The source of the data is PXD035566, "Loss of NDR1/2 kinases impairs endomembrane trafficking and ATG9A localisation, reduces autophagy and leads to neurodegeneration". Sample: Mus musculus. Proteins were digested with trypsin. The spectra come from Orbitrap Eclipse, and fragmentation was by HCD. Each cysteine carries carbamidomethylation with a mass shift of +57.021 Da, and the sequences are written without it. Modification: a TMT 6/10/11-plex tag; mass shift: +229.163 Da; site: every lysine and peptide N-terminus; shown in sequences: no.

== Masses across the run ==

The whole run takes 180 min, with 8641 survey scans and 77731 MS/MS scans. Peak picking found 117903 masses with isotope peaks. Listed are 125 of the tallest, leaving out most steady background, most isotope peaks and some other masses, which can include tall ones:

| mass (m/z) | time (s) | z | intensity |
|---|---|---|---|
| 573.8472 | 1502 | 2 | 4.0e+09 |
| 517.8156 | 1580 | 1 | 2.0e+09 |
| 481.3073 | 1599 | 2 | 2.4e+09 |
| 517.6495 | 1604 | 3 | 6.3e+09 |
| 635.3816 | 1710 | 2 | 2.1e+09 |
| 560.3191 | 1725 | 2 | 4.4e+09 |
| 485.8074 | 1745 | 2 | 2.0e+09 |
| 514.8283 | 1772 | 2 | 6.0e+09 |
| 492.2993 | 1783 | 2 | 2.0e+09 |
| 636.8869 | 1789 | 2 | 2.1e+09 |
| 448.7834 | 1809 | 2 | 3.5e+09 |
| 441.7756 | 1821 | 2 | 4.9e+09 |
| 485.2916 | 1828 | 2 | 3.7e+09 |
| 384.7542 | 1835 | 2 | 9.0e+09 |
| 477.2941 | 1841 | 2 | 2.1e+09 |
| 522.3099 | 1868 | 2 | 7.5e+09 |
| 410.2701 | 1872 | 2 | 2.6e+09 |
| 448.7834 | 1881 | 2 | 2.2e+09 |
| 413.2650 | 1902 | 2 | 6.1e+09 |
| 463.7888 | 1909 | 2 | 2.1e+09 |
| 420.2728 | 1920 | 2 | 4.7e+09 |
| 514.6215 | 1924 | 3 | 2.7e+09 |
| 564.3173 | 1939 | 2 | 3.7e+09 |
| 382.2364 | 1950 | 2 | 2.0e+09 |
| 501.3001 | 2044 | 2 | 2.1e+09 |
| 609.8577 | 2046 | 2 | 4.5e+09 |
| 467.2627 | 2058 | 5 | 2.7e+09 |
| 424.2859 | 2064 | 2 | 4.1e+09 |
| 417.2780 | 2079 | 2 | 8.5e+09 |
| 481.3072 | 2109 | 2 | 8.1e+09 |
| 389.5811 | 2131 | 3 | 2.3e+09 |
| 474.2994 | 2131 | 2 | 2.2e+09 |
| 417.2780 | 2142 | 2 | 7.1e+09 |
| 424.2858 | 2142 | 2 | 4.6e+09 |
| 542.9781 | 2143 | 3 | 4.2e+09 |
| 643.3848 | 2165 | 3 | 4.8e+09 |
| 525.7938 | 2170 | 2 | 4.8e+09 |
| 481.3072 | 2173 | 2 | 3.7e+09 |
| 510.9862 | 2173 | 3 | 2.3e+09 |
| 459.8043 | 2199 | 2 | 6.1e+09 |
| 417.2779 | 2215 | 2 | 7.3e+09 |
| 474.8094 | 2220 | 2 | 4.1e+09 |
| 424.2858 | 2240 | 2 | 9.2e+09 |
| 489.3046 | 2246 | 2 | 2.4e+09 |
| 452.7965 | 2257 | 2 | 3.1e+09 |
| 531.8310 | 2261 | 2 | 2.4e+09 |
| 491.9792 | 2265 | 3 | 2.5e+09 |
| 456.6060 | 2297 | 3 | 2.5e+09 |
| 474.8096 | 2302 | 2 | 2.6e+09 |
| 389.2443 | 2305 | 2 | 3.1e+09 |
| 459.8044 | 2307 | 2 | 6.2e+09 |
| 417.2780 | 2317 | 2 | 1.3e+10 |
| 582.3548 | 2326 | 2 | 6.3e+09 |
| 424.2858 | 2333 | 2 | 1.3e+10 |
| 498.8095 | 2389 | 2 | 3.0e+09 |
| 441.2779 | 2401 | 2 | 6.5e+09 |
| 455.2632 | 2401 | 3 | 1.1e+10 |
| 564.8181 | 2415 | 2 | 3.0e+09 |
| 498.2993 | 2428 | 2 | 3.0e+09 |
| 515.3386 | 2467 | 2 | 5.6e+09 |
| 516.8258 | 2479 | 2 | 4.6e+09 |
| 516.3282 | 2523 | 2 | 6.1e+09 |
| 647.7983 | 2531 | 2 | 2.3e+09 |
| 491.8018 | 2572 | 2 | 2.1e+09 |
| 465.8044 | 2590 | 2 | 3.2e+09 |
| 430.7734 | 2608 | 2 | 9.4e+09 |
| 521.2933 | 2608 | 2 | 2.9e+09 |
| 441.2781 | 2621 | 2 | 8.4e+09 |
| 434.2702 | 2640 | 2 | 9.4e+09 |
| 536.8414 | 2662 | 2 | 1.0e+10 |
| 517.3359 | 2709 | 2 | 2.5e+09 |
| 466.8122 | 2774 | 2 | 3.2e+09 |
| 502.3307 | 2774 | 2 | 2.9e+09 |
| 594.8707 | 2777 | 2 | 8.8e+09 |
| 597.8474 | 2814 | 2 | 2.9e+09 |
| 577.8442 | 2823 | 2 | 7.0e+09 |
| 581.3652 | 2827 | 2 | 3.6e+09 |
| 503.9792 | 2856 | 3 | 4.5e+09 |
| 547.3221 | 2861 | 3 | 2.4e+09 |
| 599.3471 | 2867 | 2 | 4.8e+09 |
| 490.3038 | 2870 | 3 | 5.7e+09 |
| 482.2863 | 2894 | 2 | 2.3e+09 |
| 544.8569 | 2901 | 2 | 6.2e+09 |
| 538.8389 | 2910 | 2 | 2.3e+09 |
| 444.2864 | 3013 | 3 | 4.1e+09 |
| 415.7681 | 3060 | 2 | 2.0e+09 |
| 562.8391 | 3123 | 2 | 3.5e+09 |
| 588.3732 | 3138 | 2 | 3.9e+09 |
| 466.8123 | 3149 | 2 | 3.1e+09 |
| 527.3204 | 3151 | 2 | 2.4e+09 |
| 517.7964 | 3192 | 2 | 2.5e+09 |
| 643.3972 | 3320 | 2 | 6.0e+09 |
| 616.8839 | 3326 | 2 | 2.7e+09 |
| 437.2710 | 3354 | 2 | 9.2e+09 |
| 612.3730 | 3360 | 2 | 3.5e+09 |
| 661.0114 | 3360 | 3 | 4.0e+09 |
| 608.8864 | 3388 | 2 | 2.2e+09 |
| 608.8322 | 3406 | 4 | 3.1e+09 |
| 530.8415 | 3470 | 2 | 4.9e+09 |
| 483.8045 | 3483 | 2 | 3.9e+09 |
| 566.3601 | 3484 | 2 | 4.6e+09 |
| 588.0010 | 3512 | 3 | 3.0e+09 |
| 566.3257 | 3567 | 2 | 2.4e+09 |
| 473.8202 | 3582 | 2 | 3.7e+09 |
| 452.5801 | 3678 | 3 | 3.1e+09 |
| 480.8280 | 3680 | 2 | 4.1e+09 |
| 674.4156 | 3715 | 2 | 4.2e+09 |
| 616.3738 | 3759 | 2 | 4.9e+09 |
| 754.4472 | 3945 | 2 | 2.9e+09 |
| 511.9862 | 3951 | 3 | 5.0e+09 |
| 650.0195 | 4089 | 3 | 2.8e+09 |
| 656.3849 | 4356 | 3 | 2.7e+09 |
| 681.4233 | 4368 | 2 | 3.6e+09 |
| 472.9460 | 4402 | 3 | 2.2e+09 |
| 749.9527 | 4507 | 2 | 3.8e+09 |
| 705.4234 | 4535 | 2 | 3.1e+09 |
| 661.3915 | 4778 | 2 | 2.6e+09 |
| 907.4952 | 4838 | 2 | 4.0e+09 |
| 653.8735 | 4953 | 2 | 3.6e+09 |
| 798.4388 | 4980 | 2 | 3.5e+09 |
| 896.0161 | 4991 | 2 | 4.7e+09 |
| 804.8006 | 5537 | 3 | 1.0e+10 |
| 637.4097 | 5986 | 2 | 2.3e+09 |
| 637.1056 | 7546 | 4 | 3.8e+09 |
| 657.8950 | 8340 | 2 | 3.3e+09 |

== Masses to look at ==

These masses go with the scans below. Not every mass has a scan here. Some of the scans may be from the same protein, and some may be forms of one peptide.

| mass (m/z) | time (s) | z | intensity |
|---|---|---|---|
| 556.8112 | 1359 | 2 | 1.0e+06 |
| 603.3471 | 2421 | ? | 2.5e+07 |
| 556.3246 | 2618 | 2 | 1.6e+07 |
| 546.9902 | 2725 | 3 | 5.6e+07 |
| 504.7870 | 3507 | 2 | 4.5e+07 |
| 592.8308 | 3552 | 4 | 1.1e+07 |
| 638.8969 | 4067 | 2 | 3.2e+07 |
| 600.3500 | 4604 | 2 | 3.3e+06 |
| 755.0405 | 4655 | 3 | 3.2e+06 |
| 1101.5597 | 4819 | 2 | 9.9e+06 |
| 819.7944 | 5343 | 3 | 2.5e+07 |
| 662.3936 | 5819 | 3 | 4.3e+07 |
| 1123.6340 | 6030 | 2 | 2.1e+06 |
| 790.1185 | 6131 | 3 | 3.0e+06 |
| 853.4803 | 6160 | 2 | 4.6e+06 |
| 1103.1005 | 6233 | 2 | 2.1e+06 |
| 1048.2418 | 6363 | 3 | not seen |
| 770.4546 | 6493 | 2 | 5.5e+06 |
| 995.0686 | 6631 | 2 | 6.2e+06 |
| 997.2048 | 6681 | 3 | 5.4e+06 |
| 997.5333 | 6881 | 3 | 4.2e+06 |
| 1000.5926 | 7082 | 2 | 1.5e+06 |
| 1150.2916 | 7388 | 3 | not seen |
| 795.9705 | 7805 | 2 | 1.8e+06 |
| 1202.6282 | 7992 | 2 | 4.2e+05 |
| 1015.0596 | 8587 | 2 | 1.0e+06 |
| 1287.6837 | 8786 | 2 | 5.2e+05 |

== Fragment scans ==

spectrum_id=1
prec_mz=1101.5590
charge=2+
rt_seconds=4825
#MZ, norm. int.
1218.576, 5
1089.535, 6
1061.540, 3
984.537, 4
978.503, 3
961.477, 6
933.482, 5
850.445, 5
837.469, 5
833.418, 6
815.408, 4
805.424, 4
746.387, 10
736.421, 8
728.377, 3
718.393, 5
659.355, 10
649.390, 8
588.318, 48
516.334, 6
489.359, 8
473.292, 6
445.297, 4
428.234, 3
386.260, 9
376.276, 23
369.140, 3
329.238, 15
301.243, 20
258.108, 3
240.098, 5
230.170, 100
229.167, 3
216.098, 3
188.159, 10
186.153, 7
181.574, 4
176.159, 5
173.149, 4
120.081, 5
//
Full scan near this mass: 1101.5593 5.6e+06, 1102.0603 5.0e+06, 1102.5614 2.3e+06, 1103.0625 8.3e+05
Fragment matches:
- 230.17: cleaved tag
- 588.32: b4
- 376.28: y1
- 301.24: a1
- 329.24: b1
- 746.39: b6
- 659.36: b5
- 386.26: b2
- 649.39: y3
- 736.42: y4
- 489.36: y2
- 961.48: b8
- 1089.54: b9
- 473.29: b3
- 833.42: b7
- 837.47: y5
- 718.39: a6
- 120.08: imm(F)
- 240.10: internal QE-H2O
- 1218.58: b10
- 933.48: a8
- 984.54: y6
- 445.30: a3
- 805.42: a7
- 815.41: b7-H2O
- 216.10: internal SQ
- 258.11: internal QE
- 1061.54: a9
- 728.38: b6-H2O
Ranked matches:
1. VGSDASSQQEFTSCLK [confident]
From: Peroxisomal biogenesis factor 19 (Pex19, Q8VCI5)

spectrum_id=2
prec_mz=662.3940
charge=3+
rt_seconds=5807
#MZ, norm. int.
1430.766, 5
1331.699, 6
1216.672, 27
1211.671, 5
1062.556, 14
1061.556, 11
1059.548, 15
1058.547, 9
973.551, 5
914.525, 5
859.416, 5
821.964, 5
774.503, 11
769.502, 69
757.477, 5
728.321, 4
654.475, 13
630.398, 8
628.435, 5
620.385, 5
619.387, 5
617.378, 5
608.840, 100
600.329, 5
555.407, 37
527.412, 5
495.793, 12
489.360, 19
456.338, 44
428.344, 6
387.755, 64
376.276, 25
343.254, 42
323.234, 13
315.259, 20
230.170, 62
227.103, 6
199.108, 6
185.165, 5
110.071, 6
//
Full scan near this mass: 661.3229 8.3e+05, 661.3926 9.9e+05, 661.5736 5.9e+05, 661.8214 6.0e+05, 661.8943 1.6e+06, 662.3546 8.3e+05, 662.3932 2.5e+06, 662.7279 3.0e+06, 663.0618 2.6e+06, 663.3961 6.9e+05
Fragment matches:
- 608.84: y8++
- 769.50: b5
- 387.76: y4++
- 230.17: cleaved tag
- 456.34: b2
- 343.25: b1
- 555.41: b3
- 1216.67: y8
- 376.28: y1
- 315.26: a1
- 489.36: y2
- 323.23: y3++
- 654.48: b4
- 495.79: y6++
- 774.50: y4
- 227.10: internal PE
- 428.34: a2
- 199.11: internal PE-CO
- 1331.70: y9
- 628.44: y3-NH3
- 757.48: y4-NH3
- 821.96: y12++
- 600.33: y8-NH3++
- 527.41: a3
- 973.55: y6-NH3
- 1430.77: y10
- 1211.67: b9
- 728.32: internal PETDER
Ranked matches:
1. LLVVDPETDERLK [confident]
From: Na(+)/H(+) exchange regulatory cofactor NHE-RF1 (Nherf1, P70441)

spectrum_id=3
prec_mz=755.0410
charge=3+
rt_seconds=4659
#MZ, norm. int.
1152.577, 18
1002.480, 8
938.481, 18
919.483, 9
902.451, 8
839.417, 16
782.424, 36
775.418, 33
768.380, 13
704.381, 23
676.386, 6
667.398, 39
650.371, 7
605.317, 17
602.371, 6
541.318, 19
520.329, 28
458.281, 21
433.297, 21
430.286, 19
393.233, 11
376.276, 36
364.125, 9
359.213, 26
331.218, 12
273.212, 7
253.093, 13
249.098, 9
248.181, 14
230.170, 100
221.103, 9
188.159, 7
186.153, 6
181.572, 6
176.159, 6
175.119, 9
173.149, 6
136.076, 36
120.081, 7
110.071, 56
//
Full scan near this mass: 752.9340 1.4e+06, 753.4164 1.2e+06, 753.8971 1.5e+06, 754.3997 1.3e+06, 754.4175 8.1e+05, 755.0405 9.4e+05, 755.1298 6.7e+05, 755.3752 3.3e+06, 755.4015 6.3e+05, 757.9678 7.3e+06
Fragment matches:
- 230.17: cleaved tag
- 110.07: imm(H)
- 667.40: y4
- 376.28: y1
- 136.08: imm(Y)
- 782.42: y5
- 775.42: b5-CH4SO
- 520.33: y3
- 359.21: b1
- 704.38: b4-CH4SO
- 458.28: b2
- 433.30: y2
- 430.29: a2
- 541.32: b3-CH4SO
- 938.48: b6-CH4SO
- 1152.58: b8-CH4SO
- 605.32: b3
- 839.42: b5
- 253.09: internal HD
- 768.38: b4
- 331.22: a1
- 919.48: y6
- 902.45: y6-NH3
- 1002.48: b6
- 650.37: y4-NH3
- 120.08: imm(F)
Ranked matches:
1. EVM[Oxidation]YAYVDQHDFSGK [confident]
From: Brefeldin A-inhibited guanine nucleotide-exchange protein 1 (Arfgef1, G3X9K3)

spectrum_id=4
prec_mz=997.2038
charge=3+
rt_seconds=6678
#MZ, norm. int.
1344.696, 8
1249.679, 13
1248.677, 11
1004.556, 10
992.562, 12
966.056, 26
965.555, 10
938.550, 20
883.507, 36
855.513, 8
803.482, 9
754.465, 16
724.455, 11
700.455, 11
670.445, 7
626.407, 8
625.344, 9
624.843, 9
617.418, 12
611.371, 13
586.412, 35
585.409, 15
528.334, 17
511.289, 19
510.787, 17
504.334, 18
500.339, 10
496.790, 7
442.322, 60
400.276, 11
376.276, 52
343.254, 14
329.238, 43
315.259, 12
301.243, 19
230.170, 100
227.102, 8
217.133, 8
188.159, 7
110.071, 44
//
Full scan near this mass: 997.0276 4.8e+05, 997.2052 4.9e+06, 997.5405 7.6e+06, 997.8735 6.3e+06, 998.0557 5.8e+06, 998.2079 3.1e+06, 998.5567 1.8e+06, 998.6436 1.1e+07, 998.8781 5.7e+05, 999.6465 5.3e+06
Fragment matches:
- 230.17: cleaved tag
- 442.32: b2
- 376.28: y1
- 110.07: imm(H)
- 329.24: b1
- 883.51: b6
- 511.29: b7++ iso1
- 301.24: a1
- 504.33: y2
- 510.79: b7++
- 754.47: b5
- 1249.68: b9 iso1
- 617.42: y3
- 1248.68: b9
- 1004.56: y7
- 625.34: b9++ iso1
- 624.84: b9++
- 803.48: y5
- 855.51: a6
- 626.41: b4
- 227.10: internal PE
Ranked matches:
1. VIPSQEHLDGPLPEPFSNGEIQK [confident]
From: Na(+)/H(+) exchange regulatory cofactor NHE-RF1 (Nherf1, P70441)

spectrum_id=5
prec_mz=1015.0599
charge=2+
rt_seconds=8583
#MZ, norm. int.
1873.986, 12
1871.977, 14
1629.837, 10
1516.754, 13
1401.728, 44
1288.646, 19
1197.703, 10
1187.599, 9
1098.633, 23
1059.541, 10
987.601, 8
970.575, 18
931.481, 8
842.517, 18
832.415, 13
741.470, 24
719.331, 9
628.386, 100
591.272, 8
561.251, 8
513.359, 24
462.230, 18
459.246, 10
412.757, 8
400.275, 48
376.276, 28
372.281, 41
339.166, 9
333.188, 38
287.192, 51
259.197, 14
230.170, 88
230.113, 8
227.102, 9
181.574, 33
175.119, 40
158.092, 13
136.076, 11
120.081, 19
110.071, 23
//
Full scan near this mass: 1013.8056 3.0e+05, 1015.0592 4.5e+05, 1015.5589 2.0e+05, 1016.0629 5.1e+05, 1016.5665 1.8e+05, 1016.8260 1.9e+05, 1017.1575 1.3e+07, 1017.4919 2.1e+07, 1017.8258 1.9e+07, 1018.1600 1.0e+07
Fragment matches:
- 628.39: b4
- 230.17: cleaved tag
- 287.19: b1
- 400.28: b2
- 1401.73: y12
- 372.28: a2
- 175.12: y1
- 333.19: y3
- 741.47: b5
- 513.36: b3
- 1098.63: b8
- 1288.65: y11
- 970.58: b7
- 842.52: b6
- 462.23: y4
- 259.20: a1
- 1516.75: y13
- 158.09: y1-NH3
- 832.42: y7
- 1197.70: b9
- 1629.84: y14
- 1059.54: y9
- 719.33: y6
- 1187.60: y10
- 931.48: y8
- 591.27: y5
- 230.11: internal TQ
Ranked matches:
1. GLLDLTQQVLQEEGTR [confident]
From: Mitochondrial thiamine pyrophosphate carrier (Slc25a19, Q9DAM5)

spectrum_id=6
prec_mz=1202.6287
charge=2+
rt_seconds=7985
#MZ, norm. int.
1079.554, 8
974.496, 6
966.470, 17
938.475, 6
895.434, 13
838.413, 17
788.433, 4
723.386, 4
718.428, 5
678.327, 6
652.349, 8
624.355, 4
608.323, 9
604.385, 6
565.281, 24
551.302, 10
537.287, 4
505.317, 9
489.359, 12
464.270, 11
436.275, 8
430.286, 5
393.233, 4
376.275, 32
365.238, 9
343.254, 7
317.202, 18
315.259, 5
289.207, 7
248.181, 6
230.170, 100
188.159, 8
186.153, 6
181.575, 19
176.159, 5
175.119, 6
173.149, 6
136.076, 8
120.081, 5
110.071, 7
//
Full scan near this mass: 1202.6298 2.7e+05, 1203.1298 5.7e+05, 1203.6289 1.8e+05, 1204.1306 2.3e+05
Fragment matches:
- 230.17: cleaved tag
- 376.28: y1
- 317.20: b1
- 838.41: b6
- 966.47: b8
- 895.43: b7
- 464.27: b2
- 551.30: b3
- 505.32: y2
- 652.35: b4
- 1079.55: b9
- 136.08: imm(Y)
- 436.28: a2
- 289.21: a1
- 938.48: a8
- 604.39: y3
- 718.43: y4
- 120.08: imm(F)
- 624.36: a4
- 723.39: b5
Ranked matches:
1. SFSTADGAIYAMEINVEK [confident]
From: Isoform 7 of PALM2-AKAP2 fusion protein (Pakap, O54931-7)

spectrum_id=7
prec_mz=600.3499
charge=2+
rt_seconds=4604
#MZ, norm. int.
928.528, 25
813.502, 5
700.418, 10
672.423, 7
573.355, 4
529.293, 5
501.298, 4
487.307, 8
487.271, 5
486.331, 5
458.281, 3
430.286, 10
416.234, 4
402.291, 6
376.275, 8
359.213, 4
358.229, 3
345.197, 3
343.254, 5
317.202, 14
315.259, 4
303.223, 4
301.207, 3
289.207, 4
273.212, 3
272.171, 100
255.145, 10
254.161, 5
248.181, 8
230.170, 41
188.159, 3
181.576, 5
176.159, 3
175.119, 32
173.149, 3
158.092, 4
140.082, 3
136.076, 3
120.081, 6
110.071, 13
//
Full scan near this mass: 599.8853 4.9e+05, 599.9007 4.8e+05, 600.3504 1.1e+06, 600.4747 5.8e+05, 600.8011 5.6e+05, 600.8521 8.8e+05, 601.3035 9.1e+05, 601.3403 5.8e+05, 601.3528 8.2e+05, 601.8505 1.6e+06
Fragment matches:
- 272.17: y2
- 230.17: cleaved tag
- 175.12: y1
- 928.53: b7
- 317.20: b1
- 430.29: b2
- 255.15: y2-NH3
- 700.42: b5
- 487.31: b3
- 672.42: a5
- 402.29: a2
- 813.50: b6
- 254.16: y2-H2O
- 158.09: y1-NH3
- 289.21: a1
Ranked matches:
1. SLGNVLDPR [confident]
From: Valine--tRNA ligase, mitochondrial (Vars2, Q3U2A8)

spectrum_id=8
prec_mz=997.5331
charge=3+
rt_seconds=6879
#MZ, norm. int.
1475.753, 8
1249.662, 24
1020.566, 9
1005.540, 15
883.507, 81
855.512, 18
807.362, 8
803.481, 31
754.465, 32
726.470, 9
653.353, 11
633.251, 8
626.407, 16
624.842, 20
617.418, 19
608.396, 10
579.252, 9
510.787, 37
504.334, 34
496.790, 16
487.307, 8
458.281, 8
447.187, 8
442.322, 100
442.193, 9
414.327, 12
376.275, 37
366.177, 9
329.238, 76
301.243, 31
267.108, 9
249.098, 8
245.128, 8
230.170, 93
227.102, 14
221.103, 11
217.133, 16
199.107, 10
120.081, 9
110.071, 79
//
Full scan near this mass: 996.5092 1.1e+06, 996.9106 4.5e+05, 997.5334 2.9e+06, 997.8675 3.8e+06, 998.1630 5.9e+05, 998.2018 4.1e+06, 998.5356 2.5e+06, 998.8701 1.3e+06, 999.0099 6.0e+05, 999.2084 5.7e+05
Compared with scan 4, this peptide measures about 0.99 Da heavier. Recurring here: that scan's b5, b6, b7++, b9++, y1, y2, y3 and y5. Shifted by that mass: that scan's y7 to 1005.54.
Fragment matches:
- 442.32: b2
- 230.17: cleaved tag
- 883.51: b6
- 110.07: imm(H)
- 329.24: b1
- 510.79: b7++
- 376.28: y1
- 504.33: y2
- 754.47: b5
- 301.24: a1
- 803.48: y5
- 1249.66: y9
- 624.84: b9++
- 617.42: y3
- 855.51: a6
- 217.13: internal PF-CO
- 626.41: b4
- 1005.54: y7
- 227.10: internal PE
- 414.33: a2
- 653.35: b10++
- 199.11: internal PE-CO
- 608.40: b4-H2O
- 726.47: a5
- 1020.57: b7
- 442.19: internal PSQE
- 579.25: internal PSQEH
- 120.08: imm(F)
- 267.11: internal EH
- 366.18: internal HLD
- 249.10: internal EH-H2O
- 633.25: internal PFSN[Deamidated]GE
- 487.31: y2-NH3
- 447.19: internal PFSN[Deamidated]
- 245.13: internal PF
- 1475.75: y11
Ranked matches:
1. VIPSQEHLDGPLPEPFSN[Deamidated]GEIQK [confident]
From: Na(+)/H(+) exchange regulatory cofactor NHE-RF1 (Nherf1, P70441)

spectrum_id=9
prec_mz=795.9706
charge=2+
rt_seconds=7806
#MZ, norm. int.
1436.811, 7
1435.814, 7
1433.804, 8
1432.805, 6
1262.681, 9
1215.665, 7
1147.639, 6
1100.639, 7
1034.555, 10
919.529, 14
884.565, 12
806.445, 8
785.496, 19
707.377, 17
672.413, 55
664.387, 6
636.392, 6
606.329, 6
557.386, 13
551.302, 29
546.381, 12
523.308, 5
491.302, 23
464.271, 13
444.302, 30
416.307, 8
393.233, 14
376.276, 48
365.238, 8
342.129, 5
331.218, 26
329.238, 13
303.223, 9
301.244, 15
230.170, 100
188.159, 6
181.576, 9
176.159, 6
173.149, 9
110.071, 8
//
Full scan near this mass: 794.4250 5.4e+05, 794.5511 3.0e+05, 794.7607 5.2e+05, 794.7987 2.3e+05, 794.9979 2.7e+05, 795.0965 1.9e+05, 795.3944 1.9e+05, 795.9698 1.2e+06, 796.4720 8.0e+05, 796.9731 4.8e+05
Fragment matches:
- 230.17: cleaved tag
- 672.41: b4
- 376.28: y1
- 444.30: b2
- 331.22: b1
- 491.30: y2
- 785.50: b5
- 707.38: y4
- 919.53: y6
- 557.39: b3
- 884.57: b6
- 1034.56: y7
- 303.22: a1
- 416.31: a2
- 806.45: y5
- 1215.67: b9
- 1100.64: b8
- 1147.64: y8
- 606.33: y3
Ranked matches:
1. TLIDLVTDDK [confident]
From: Zinc finger E-box-binding homeobox 2 (Zeb2, Q9R0G7)

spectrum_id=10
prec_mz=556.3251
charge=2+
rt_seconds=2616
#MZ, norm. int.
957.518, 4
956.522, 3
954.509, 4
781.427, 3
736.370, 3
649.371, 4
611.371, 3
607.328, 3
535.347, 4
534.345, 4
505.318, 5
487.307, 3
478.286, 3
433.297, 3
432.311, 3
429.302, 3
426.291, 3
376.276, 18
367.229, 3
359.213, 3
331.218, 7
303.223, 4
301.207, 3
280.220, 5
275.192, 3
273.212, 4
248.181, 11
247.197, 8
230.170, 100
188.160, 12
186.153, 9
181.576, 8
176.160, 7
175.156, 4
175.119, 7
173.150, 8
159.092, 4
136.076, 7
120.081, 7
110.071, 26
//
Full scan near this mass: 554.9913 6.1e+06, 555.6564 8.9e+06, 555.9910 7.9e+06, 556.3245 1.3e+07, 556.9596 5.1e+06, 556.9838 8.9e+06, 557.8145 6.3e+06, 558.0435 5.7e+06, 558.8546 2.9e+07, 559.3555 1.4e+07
Fragment matches:
- 230.17: cleaved tag
- 331.22: b1
- 120.08: imm(F)
- 175.12: y1
- 505.32: a3
- 303.22: a1
- 781.43: b5
- 478.29: y3
Ranked matches:
1. TTTTFRR [fairly confident]
From: Acrosomal protein KIAA1210 (Kiaa1210, E9Q0C6)

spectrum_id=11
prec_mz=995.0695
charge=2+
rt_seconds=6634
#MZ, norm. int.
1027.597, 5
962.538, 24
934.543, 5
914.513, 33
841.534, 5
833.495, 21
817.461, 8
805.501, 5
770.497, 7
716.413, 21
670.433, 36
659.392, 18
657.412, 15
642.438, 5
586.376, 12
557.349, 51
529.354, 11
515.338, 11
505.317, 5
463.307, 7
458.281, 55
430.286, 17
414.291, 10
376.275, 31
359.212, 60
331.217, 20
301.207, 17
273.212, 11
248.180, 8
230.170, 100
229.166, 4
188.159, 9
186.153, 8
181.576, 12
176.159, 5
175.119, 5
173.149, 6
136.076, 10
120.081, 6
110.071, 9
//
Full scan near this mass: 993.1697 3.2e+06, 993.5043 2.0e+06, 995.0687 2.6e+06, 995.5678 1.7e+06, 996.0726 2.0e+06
Fragment matches:
- 230.17: cleaved tag
- 359.21: b1
- 458.28: b2
- 557.35: b3
- 670.43: b4
- 914.51: y7
- 376.28: y1
- 962.54: b6
- 716.41: y5
- 833.50: b5
- 331.22: a1
- 659.39: y4
- 430.29: a2
- 529.35: a3
- 136.08: imm(Y)
- 817.46: y6
- 642.44: a4
- 805.50: a5
- 505.32: y2
- 934.54: a6
- 1027.60: y8
Ranked matches:
1. EVVLYEIPTGPGEK [confident]
From: Valine--tRNA ligase, mitochondrial (Vars2, Q3U2A8)

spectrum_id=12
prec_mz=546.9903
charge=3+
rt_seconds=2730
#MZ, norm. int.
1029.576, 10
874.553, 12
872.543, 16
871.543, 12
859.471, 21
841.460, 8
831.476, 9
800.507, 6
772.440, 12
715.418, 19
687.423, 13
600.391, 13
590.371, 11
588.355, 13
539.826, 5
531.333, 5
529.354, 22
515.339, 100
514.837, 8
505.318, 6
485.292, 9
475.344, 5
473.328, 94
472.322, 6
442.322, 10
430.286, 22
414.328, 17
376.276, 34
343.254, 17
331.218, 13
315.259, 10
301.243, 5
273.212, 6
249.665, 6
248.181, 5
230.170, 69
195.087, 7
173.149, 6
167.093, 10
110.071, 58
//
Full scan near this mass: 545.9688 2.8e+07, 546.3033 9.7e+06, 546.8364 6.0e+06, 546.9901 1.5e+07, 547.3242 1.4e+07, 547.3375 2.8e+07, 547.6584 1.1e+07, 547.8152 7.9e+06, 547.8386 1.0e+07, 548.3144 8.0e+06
Fragment matches:
- 473.33: y2
- 230.17: cleaved tag
- 110.07: imm(H)
- 376.28: y1
- 430.29: b2
- 529.35: b3
- 859.47: b7
- 715.42: b5
- 600.39: b4
- 687.42: a5
- 331.22: b1
- 772.44: b6
- 1029.58: b9
- 167.09: internal GH-CO
- 831.48: a7
- 841.46: b7-H2O
- 195.09: internal GH
Ranked matches:
1. TVVADGSLGHPK [confident]
From: Isoform 7 of PALM2-AKAP2 fusion protein (Pakap, O54931-7)

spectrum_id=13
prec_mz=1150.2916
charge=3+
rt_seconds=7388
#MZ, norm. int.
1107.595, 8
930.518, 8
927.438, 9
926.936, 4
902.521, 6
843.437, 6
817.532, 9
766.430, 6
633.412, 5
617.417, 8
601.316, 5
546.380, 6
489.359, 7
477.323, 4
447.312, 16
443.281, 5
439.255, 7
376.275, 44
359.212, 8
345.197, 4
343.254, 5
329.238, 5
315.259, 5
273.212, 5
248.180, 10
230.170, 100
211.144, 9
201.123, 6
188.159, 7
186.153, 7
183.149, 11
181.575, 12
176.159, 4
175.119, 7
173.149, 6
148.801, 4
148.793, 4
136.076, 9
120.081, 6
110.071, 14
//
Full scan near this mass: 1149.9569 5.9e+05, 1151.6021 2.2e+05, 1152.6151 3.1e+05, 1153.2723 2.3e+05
Fragment matches:
- 230.17: cleaved tag
- 376.28: y1
- 447.31: y2
- 927.44: b16++ iso1
- 817.53: y6
- 930.52: b6
- 617.42: y4
- 439.26: internal DPIL
- 902.52: a6
- 546.38: y3
- 601.32: b9++
- 926.94: b16++
Ranked matches:
1. RQVSTEPSSTSSSSSDPILDLNISLAVAK at M+1 [fairly confident]
From: Na(+)/H(+) exchange regulatory cofactor NHE-RF1 (Nherf1, P70441)

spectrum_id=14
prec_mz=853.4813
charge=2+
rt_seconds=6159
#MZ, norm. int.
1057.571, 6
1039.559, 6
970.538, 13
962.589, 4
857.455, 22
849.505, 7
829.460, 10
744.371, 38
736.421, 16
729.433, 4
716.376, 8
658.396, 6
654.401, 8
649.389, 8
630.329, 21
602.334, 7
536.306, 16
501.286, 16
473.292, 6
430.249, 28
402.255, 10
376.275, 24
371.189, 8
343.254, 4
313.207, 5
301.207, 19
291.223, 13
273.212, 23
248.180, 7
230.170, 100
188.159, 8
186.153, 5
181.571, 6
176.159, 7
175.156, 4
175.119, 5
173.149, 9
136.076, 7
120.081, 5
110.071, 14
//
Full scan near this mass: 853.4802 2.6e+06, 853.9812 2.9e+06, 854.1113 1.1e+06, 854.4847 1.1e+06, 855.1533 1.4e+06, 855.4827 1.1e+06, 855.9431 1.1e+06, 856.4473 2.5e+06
Fragment matches:
- 230.17: cleaved tag
- 744.37: b5
- 430.25: b2
- 376.28: y1
- 273.21: a1
- 857.46: b6
- 630.33: b4
- 301.21: b1
- 536.31: y2
- 736.42: y4
- 501.29: b3
- 970.54: b7
- 402.26: a2
- 829.46: a6
- 649.39: y3
- 716.38: a5
- 602.33: a4
- 849.51: y5
- 1039.56: b8-H2O
- 473.29: a3
- 1057.57: b8
- 962.59: y6
Ranked matches:
1. AEAENLLSLCK [confident]
From: SH2 domain-containing adapter protein D (Shd, O88834)

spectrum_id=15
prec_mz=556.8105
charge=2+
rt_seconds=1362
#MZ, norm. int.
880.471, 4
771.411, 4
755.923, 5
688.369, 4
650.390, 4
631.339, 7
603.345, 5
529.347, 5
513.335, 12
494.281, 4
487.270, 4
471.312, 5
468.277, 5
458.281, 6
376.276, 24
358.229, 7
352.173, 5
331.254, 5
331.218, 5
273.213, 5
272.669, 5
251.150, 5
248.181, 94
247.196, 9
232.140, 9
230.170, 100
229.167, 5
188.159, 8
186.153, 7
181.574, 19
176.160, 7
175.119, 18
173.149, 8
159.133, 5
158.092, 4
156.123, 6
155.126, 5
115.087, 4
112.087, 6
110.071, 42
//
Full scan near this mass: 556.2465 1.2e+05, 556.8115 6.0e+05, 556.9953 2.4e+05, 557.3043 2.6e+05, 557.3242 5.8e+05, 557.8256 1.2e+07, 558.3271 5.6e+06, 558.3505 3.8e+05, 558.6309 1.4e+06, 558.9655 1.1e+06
Fragment matches:
- 230.17: cleaved tag
- 110.07: imm(H)
- 175.12: y1
- 232.14: y2
- 631.34: b3
- 112.09: imm(R-NH3)
- 603.35: a3
- 352.17: y3-NH3
- 494.28: b2
- 158.09: y1-NH3
Ranked matches:
1. YTHLHGR [tentative]
From: Valine--tRNA ligase, mitochondrial (Vars2, Q3U2A8), if the peptide is right

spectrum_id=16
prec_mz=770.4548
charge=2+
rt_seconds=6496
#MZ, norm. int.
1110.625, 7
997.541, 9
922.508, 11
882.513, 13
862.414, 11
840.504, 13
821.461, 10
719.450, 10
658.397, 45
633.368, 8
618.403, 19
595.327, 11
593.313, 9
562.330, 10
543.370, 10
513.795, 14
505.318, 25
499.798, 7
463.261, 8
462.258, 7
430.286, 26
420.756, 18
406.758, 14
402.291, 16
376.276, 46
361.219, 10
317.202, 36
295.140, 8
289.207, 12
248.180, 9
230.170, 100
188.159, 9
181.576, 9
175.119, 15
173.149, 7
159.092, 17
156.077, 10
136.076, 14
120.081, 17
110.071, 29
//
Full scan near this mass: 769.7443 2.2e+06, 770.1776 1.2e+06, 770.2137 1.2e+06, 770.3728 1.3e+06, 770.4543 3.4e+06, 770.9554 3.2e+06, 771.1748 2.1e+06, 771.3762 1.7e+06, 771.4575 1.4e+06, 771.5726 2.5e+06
Fragment matches:
- 230.17: cleaved tag
- 376.28: y1
- 658.40: b4
- 317.20: b1
- 430.29: b2
- 505.32: y2
- 618.40: y3
- 402.29: a2
- 136.08: imm(Y)
- 882.51: y5
- 289.21: a1
- 922.51: b6
- 543.37: b3
- 719.45: y4
- 821.46: b5
- 997.54: y6
- 1110.63: y7
Ranked matches:
1. SIIDYTLEK [confident]
From: Zinc finger E-box-binding homeobox 2 (Zeb2, Q9R0G7)

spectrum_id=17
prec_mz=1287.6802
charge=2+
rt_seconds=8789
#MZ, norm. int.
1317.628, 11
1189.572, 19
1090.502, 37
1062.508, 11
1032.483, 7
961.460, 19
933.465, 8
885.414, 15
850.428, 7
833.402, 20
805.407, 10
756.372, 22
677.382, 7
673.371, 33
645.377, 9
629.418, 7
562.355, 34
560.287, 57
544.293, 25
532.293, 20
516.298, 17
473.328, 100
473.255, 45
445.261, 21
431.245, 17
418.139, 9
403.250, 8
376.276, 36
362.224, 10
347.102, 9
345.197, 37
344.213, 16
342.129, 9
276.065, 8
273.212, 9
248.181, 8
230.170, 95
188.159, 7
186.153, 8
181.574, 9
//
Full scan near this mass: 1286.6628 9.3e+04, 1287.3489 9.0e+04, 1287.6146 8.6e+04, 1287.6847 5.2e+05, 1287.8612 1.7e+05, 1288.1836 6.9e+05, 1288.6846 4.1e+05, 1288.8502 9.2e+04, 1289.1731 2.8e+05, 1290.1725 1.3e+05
Fragment matches:
- 230.17: cleaved tag
- 473.26: b2
- 345.20: b1
- 376.28: y1
- 562.36: y2
- 544.29: b3
- 756.37: b5
- 445.26: a2
- 516.30: a3
- 885.41: b6
- 342.13: internal PDE
- 1032.48: b7
- 677.38: y3
Ranked matches:
1. DQAPDEFVGLGLVGGNVDWK [fairly confident]
From: Brefeldin A-inhibited guanine nucleotide-exchange protein 1 (Arfgef1, G3X9K3)
Looks chimeric with: NSEICQEVQAVCDALGVPK, charge 2, m/z 1288.16; its peaks: b2 431.25, y2 473.33, b3 560.29, y4 629.42, b4 673.37, b5 833.40, b6 961.46, b7 1090.50, b8 1189.57, b9 1317.63

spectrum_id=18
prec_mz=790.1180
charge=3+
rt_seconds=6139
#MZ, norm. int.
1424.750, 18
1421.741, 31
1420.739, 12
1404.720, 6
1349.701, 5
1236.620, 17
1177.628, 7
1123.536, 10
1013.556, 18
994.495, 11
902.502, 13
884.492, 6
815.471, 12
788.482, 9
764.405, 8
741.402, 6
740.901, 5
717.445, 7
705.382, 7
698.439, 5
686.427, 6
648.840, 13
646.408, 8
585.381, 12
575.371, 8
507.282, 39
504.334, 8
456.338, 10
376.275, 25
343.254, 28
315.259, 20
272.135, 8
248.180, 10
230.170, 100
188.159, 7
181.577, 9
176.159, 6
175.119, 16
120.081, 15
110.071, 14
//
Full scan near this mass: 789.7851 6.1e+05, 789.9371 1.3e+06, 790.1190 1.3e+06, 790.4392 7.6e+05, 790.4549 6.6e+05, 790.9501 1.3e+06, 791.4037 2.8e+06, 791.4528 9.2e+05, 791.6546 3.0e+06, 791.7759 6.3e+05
Fragment matches:
- 230.17: cleaved tag
- 507.28: b7++
- 343.25: b1
- 376.28: y1
- 315.26: a1
- 1013.56: b7
- 648.84: b10++
- 788.48: y6
- 575.37: y3
- 646.41: y4
- 504.33: y2
- 705.38: b11++
- 717.45: y5
- 741.40: b12++ iso1
- 740.90: b12++
Ranked matches:
1. LRDGNLDPGELAVAAAAQK at M+1 [confident]
From: Valine--tRNA ligase, mitochondrial (Vars2, Q3U2A8)

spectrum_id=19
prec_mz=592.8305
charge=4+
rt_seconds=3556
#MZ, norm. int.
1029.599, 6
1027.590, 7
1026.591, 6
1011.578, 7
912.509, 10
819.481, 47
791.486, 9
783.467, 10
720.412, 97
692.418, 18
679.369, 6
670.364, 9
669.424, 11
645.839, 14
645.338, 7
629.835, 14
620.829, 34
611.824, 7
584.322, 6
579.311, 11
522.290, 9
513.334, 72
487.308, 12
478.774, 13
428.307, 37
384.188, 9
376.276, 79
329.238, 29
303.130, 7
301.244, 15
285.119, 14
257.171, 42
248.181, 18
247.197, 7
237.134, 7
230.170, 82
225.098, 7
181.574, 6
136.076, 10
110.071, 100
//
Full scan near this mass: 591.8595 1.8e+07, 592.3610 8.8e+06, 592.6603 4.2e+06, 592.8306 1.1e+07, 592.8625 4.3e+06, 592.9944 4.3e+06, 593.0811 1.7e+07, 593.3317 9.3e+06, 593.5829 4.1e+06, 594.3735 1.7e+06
Fragment matches:
- 110.07: imm(H)
- 720.41: b4
- 230.17: cleaved tag
- 376.28: y1
- 513.33: y2
- 819.48: b5
- 257.17: y2++
- 428.31: b2
- 620.83: b10-H2O++
- 329.24: b1
- 692.42: a4
- 301.24: a1
- 629.84: b10++
- 478.77: b6++
- 579.31: b9++
- 669.42: y4
- 912.51: y6
- 136.08: imm(Y)
- 783.47: y5
- 791.49: a5
- 522.29: b7++
- 670.36: b11-H2O++
- 225.10: internal HS
- 237.13: internal VH
- 303.13: internal SGGT
- 1011.58: y7
- 679.37: b11++
Ranked matches:
1. VVYEVHSGGTVVENGVHK [confident]
From: Isoform 7 of PALM2-AKAP2 fusion protein (Pakap, O54931-7)

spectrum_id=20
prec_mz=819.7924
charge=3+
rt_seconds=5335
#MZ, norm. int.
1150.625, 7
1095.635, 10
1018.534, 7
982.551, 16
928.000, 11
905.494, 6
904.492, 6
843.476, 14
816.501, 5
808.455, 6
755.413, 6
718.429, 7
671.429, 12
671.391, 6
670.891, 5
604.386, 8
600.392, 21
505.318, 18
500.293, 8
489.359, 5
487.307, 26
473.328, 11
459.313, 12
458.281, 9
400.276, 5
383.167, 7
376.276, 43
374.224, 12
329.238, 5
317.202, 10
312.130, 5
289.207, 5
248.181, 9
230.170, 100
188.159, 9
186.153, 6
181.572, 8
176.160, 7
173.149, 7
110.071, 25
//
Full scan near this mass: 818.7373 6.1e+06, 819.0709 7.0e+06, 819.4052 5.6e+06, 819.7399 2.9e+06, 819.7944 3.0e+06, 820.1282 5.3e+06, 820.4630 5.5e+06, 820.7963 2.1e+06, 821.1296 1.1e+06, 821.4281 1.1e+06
Fragment matches:
- 230.17: cleaved tag
- 376.28: y1
- 487.31: b3
- 600.39: b4
- 505.32: y2
- 982.55: b8-NH3
- 843.48: b7
- 671.43: b5
- 374.22: b2
- 459.31: a3
- 317.20: b1
- 1095.64: b9-NH3
- 604.39: y3
- 500.29: b8++
- 718.43: y4
- 1018.53: y7
- 671.39: b11++ iso1
- 905.49: y6 iso1
- 904.49: y6
- 289.21: a1
- 670.89: b11++
Ranked matches:
1. SGLLAGDRLVEVNGENVEK [confident]
From: Na(+)/H(+) exchange regulatory cofactor NHE-RF1 (Nherf1, P70441)

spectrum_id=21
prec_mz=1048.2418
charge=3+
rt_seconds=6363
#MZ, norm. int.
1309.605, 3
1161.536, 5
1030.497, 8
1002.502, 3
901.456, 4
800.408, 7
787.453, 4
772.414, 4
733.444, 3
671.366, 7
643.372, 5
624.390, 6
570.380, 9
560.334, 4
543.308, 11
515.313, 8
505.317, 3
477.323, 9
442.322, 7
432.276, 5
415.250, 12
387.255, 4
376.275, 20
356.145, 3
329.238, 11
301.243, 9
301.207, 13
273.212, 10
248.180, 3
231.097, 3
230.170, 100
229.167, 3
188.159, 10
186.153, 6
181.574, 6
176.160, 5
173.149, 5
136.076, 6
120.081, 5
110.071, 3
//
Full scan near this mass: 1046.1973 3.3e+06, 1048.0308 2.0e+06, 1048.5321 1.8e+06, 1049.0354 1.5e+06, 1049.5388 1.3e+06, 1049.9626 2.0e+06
Fragment matches:
- 230.17: cleaved tag
- 376.28: y1
- 329.24: b1
- 301.24: a1
- 570.38: b3
- 442.32: b2
- 136.08: imm(Y)
- 505.32: y2
- 733.44: b4
Ranked matches:
1. VLQYYQESEKPEELGSVTVQ[Deamidated]K [fairly confident]
From: Mitochondrial carrier homolog 2 (Mtch2, Q791V5)

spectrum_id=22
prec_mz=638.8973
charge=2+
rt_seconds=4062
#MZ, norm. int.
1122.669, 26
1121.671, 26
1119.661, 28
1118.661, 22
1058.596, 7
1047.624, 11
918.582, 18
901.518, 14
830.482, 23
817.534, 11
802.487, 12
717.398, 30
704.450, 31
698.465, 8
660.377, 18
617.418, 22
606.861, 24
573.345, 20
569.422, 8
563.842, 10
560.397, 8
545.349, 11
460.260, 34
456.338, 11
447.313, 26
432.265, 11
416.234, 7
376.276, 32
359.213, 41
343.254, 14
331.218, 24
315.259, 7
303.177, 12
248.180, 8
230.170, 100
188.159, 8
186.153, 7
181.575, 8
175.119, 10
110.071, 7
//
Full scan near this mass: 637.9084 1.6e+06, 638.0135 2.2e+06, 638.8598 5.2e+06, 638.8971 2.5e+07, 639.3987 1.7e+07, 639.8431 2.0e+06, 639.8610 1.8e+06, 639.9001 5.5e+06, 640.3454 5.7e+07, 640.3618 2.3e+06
Fragment matches:
- 230.17: cleaved tag
- 359.21: b1
- 460.26: b2
- 376.28: y1
- 704.45: y5
- 717.40: b5
- 447.31: y2
- 331.22: a1
- 830.48: b6
- 617.42: y4
- 573.35: b3
- 918.58: y7
- 660.38: b4
- 901.52: b7
- 802.49: a6
- 432.27: a2
- 817.53: y6
- 545.35: a3
- 560.40: y3
Ranked matches:
1. ETLSGLAK [confident]
From: Peroxisomal biogenesis factor 19 (Pex19, Q8VCI5)

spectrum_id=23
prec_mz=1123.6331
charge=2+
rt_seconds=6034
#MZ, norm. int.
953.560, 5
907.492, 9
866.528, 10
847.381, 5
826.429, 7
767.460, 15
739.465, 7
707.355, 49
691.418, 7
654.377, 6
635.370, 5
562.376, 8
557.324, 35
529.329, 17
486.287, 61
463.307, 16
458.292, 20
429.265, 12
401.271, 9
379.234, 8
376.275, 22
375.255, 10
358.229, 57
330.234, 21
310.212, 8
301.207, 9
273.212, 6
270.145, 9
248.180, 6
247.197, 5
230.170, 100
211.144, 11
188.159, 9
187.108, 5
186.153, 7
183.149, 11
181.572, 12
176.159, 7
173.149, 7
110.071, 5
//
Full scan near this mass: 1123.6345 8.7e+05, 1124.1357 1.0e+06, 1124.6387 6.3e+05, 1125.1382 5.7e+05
Fragment matches:
- 230.17: cleaved tag
- 486.29: b2
- 358.23: b1
- 557.32: b3
- 376.28: y1
- 330.23: a1
- 458.29: a2
- 529.33: a3
- 463.31: y2
- 767.46: b5
- 211.14: internal PL
- 183.15: internal PL-CO
- 866.53: b6
- 907.49: y6
- 562.38: y3
- 310.21: internal PLV
- 739.47: a5
- 691.42: y4
- 654.38: b4
- 187.11: internal VS
- 953.56: b7
Ranked matches:
1. QQAPLVSVSTVSEEVSK [confident]
From: Brefeldin A-inhibited guanine nucleotide-exchange protein 1 (Arfgef1, G3X9K3)

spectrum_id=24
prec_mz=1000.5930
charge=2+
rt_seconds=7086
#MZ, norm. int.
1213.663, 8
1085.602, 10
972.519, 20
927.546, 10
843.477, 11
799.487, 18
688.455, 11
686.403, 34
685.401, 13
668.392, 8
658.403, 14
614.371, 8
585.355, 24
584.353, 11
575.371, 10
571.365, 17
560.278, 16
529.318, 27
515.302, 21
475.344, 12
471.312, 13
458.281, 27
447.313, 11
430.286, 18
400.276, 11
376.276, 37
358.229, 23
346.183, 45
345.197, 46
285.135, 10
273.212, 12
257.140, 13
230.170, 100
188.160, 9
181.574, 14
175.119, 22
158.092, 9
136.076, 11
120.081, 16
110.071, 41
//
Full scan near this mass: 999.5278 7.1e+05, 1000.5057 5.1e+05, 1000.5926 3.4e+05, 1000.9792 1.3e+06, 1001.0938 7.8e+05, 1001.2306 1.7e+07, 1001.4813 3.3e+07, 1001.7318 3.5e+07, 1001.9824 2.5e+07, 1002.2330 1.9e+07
Fragment matches:
- 230.17: cleaved tag
- 345.20: b1
- 376.28: y1
- 458.28: b2
- 972.52: b7
- 430.29: a2
- 571.37: b3
- 658.40: b4
- 688.46: y4
- 843.48: b6
- 447.31: y2
- 575.37: y3
- 1085.60: b8
- 1213.66: b9
Ranked matches:
1. DIISGQELQVLQAK [confident]
From: Valine--tRNA ligase, mitochondrial (Vars2, Q3U2A8)
Looks chimeric with: QLNTIQNAEAVHFFCNYEESRGNYLVDVDGNR, charge 4, m/z 1001.23; its peaks: y1 175.12, y3 346.18, b2 471.31, y5 560.28, b3 585.36, b4 686.40, b5 799.49, b6 927.55

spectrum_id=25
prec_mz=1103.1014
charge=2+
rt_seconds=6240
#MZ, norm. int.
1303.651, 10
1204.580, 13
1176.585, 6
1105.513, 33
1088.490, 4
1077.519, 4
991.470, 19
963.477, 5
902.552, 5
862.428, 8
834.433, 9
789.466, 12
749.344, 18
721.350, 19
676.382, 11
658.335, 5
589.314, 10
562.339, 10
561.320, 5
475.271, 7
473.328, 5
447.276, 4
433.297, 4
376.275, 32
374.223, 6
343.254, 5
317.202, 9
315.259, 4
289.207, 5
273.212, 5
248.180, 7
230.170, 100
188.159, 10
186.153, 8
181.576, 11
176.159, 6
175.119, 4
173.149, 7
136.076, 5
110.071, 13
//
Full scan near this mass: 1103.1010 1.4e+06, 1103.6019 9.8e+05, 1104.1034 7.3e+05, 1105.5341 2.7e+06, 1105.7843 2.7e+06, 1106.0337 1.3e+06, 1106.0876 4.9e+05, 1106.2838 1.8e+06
Fragment matches:
- 230.17: cleaved tag
- 1105.51: b8
- 376.28: y1
- 721.35: a5
- 991.47: b7
- 749.34: b5
- 1204.58: b9
- 789.47: y5
- 676.38: y4
- 589.31: b4
- 1303.65: b10
- 562.34: y3
- 317.20: b1
- 834.43: a6
- 862.43: b6
- 475.27: b3
- 1176.59: a9
- 374.22: b2
- 963.48: a7
- 289.21: a1
- 902.55: y6
- 561.32: a4
- 447.28: a3
- 1077.52: a8
- 1088.49: b8-NH3
Ranked matches:
1. SGTNCLENVVILNGEK [confident]
From: Brefeldin A-inhibited guanine nucleotide-exchange protein 1 (Arfgef1, G3X9K3)

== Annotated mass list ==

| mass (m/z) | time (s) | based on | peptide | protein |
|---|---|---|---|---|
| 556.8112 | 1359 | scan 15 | YTHLHGR (uncertain) | Vars2, if the peptide is right |
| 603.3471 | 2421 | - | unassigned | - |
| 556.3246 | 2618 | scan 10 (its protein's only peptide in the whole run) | TTTTFRR | Kiaa1210 (rests on one peptide) |
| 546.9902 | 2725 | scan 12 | TVVADGSLGHPK | Pakap |
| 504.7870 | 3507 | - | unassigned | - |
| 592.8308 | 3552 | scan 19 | VVYEVHSGGTVVENGVHK | Pakap |
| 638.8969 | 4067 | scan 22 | ETLSGLAK | Pex19 |
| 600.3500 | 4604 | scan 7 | SLGNVLDPR | Vars2 |
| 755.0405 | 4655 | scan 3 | EVM[Oxidation]YAYVDQHDFSGK | Arfgef1 |
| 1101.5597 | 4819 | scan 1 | VGSDASSQQEFTSCLK | Pex19 |
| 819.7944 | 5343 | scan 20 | SGLLAGDRLVEVNGENVEK | Nherf1 |
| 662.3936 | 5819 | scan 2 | LLVVDPETDERLK | Nherf1 |
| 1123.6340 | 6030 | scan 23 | QQAPLVSVSTVSEEVSK | Arfgef1 |
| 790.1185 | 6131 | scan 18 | LRDGNLDPGELAVAAAAQK at M+1 | Vars2 |
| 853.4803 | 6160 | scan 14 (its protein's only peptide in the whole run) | AEAENLLSLCK | Shd (rests on one peptide) |
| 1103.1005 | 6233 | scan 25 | SGTNCLENVVILNGEK | Arfgef1 |
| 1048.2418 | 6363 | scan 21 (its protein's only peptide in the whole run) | VLQYYQESEKPEELGSVTVQ[Deamidated]K | Mtch2 (rests on one peptide) |
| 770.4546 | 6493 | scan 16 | SIIDYTLEK | Zeb2 |
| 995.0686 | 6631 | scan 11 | EVVLYEIPTGPGEK | Vars2 |
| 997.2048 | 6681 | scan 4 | VIPSQEHLDGPLPEPFSNGEIQK | Nherf1 |
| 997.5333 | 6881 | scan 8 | VIPSQEHLDGPLPEPFSN[Deamidated]GEIQK | Nherf1 |
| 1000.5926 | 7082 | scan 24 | DIISGQELQVLQAK | Vars2 |
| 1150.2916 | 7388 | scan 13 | RQVSTEPSSTSSSSSDPILDLNISLAVAK at M+1 | Nherf1 |
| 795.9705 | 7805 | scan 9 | TLIDLVTDDK | Zeb2 |
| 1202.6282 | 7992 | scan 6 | SFSTADGAIYAMEINVEK | Pakap |
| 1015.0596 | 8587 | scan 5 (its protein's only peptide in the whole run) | GLLDLTQQVLQEEGTR | Slc25a19 (rests on one peptide) |
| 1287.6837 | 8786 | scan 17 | DQAPDEFVGLGLVGGNVDWK | Arfgef1 |

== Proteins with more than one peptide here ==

- Scans 1 and 22: 2 peptides of Peroxisomal biogenesis factor 19 (Pex19, Q8VCI5). These scans cover residues 115-138 of its 299 residues.
- Scans 2, 4, 8, 13 and 20: 4 peptides of Na(+)/H(+) exchange regulatory cofactor NHE-RF1 (Nherf1, P70441). These scans cover residues 51-69, 88-100, 239-261 and 300-328 of its 355 residues.
- Scans 3, 17, 23 and 25: 4 peptides of Brefeldin A-inhibited guanine nucleotide-exchange protein 1 (Arfgef1, G3X9K3). These scans cover residues 758-772, 1082-1101, 1496-1511 and 1582-1598 of its 1846 residues.
- Scans 6, 12 and 19: 3 peptides of Isoform 7 of PALM2-AKAP2 fusion protein (Pakap, O54931-7). These scans cover residues 125-142, 176-193 and 219-230 of its 376 residues.
- Scans 7, 11, 18 and 24: 4 peptides of Valine--tRNA ligase, mitochondrial (Vars2, Q3U2A8). These scans cover residues 80-93 and 663-704 of its 1060 residues. Scan 15 may belong here too.
- Scans 9 and 16: 2 peptides of Zinc finger E-box-binding homeobox 2 (Zeb2, Q9R0G7). These scans cover residues 524-532 and 561-570 of its 1215 residues.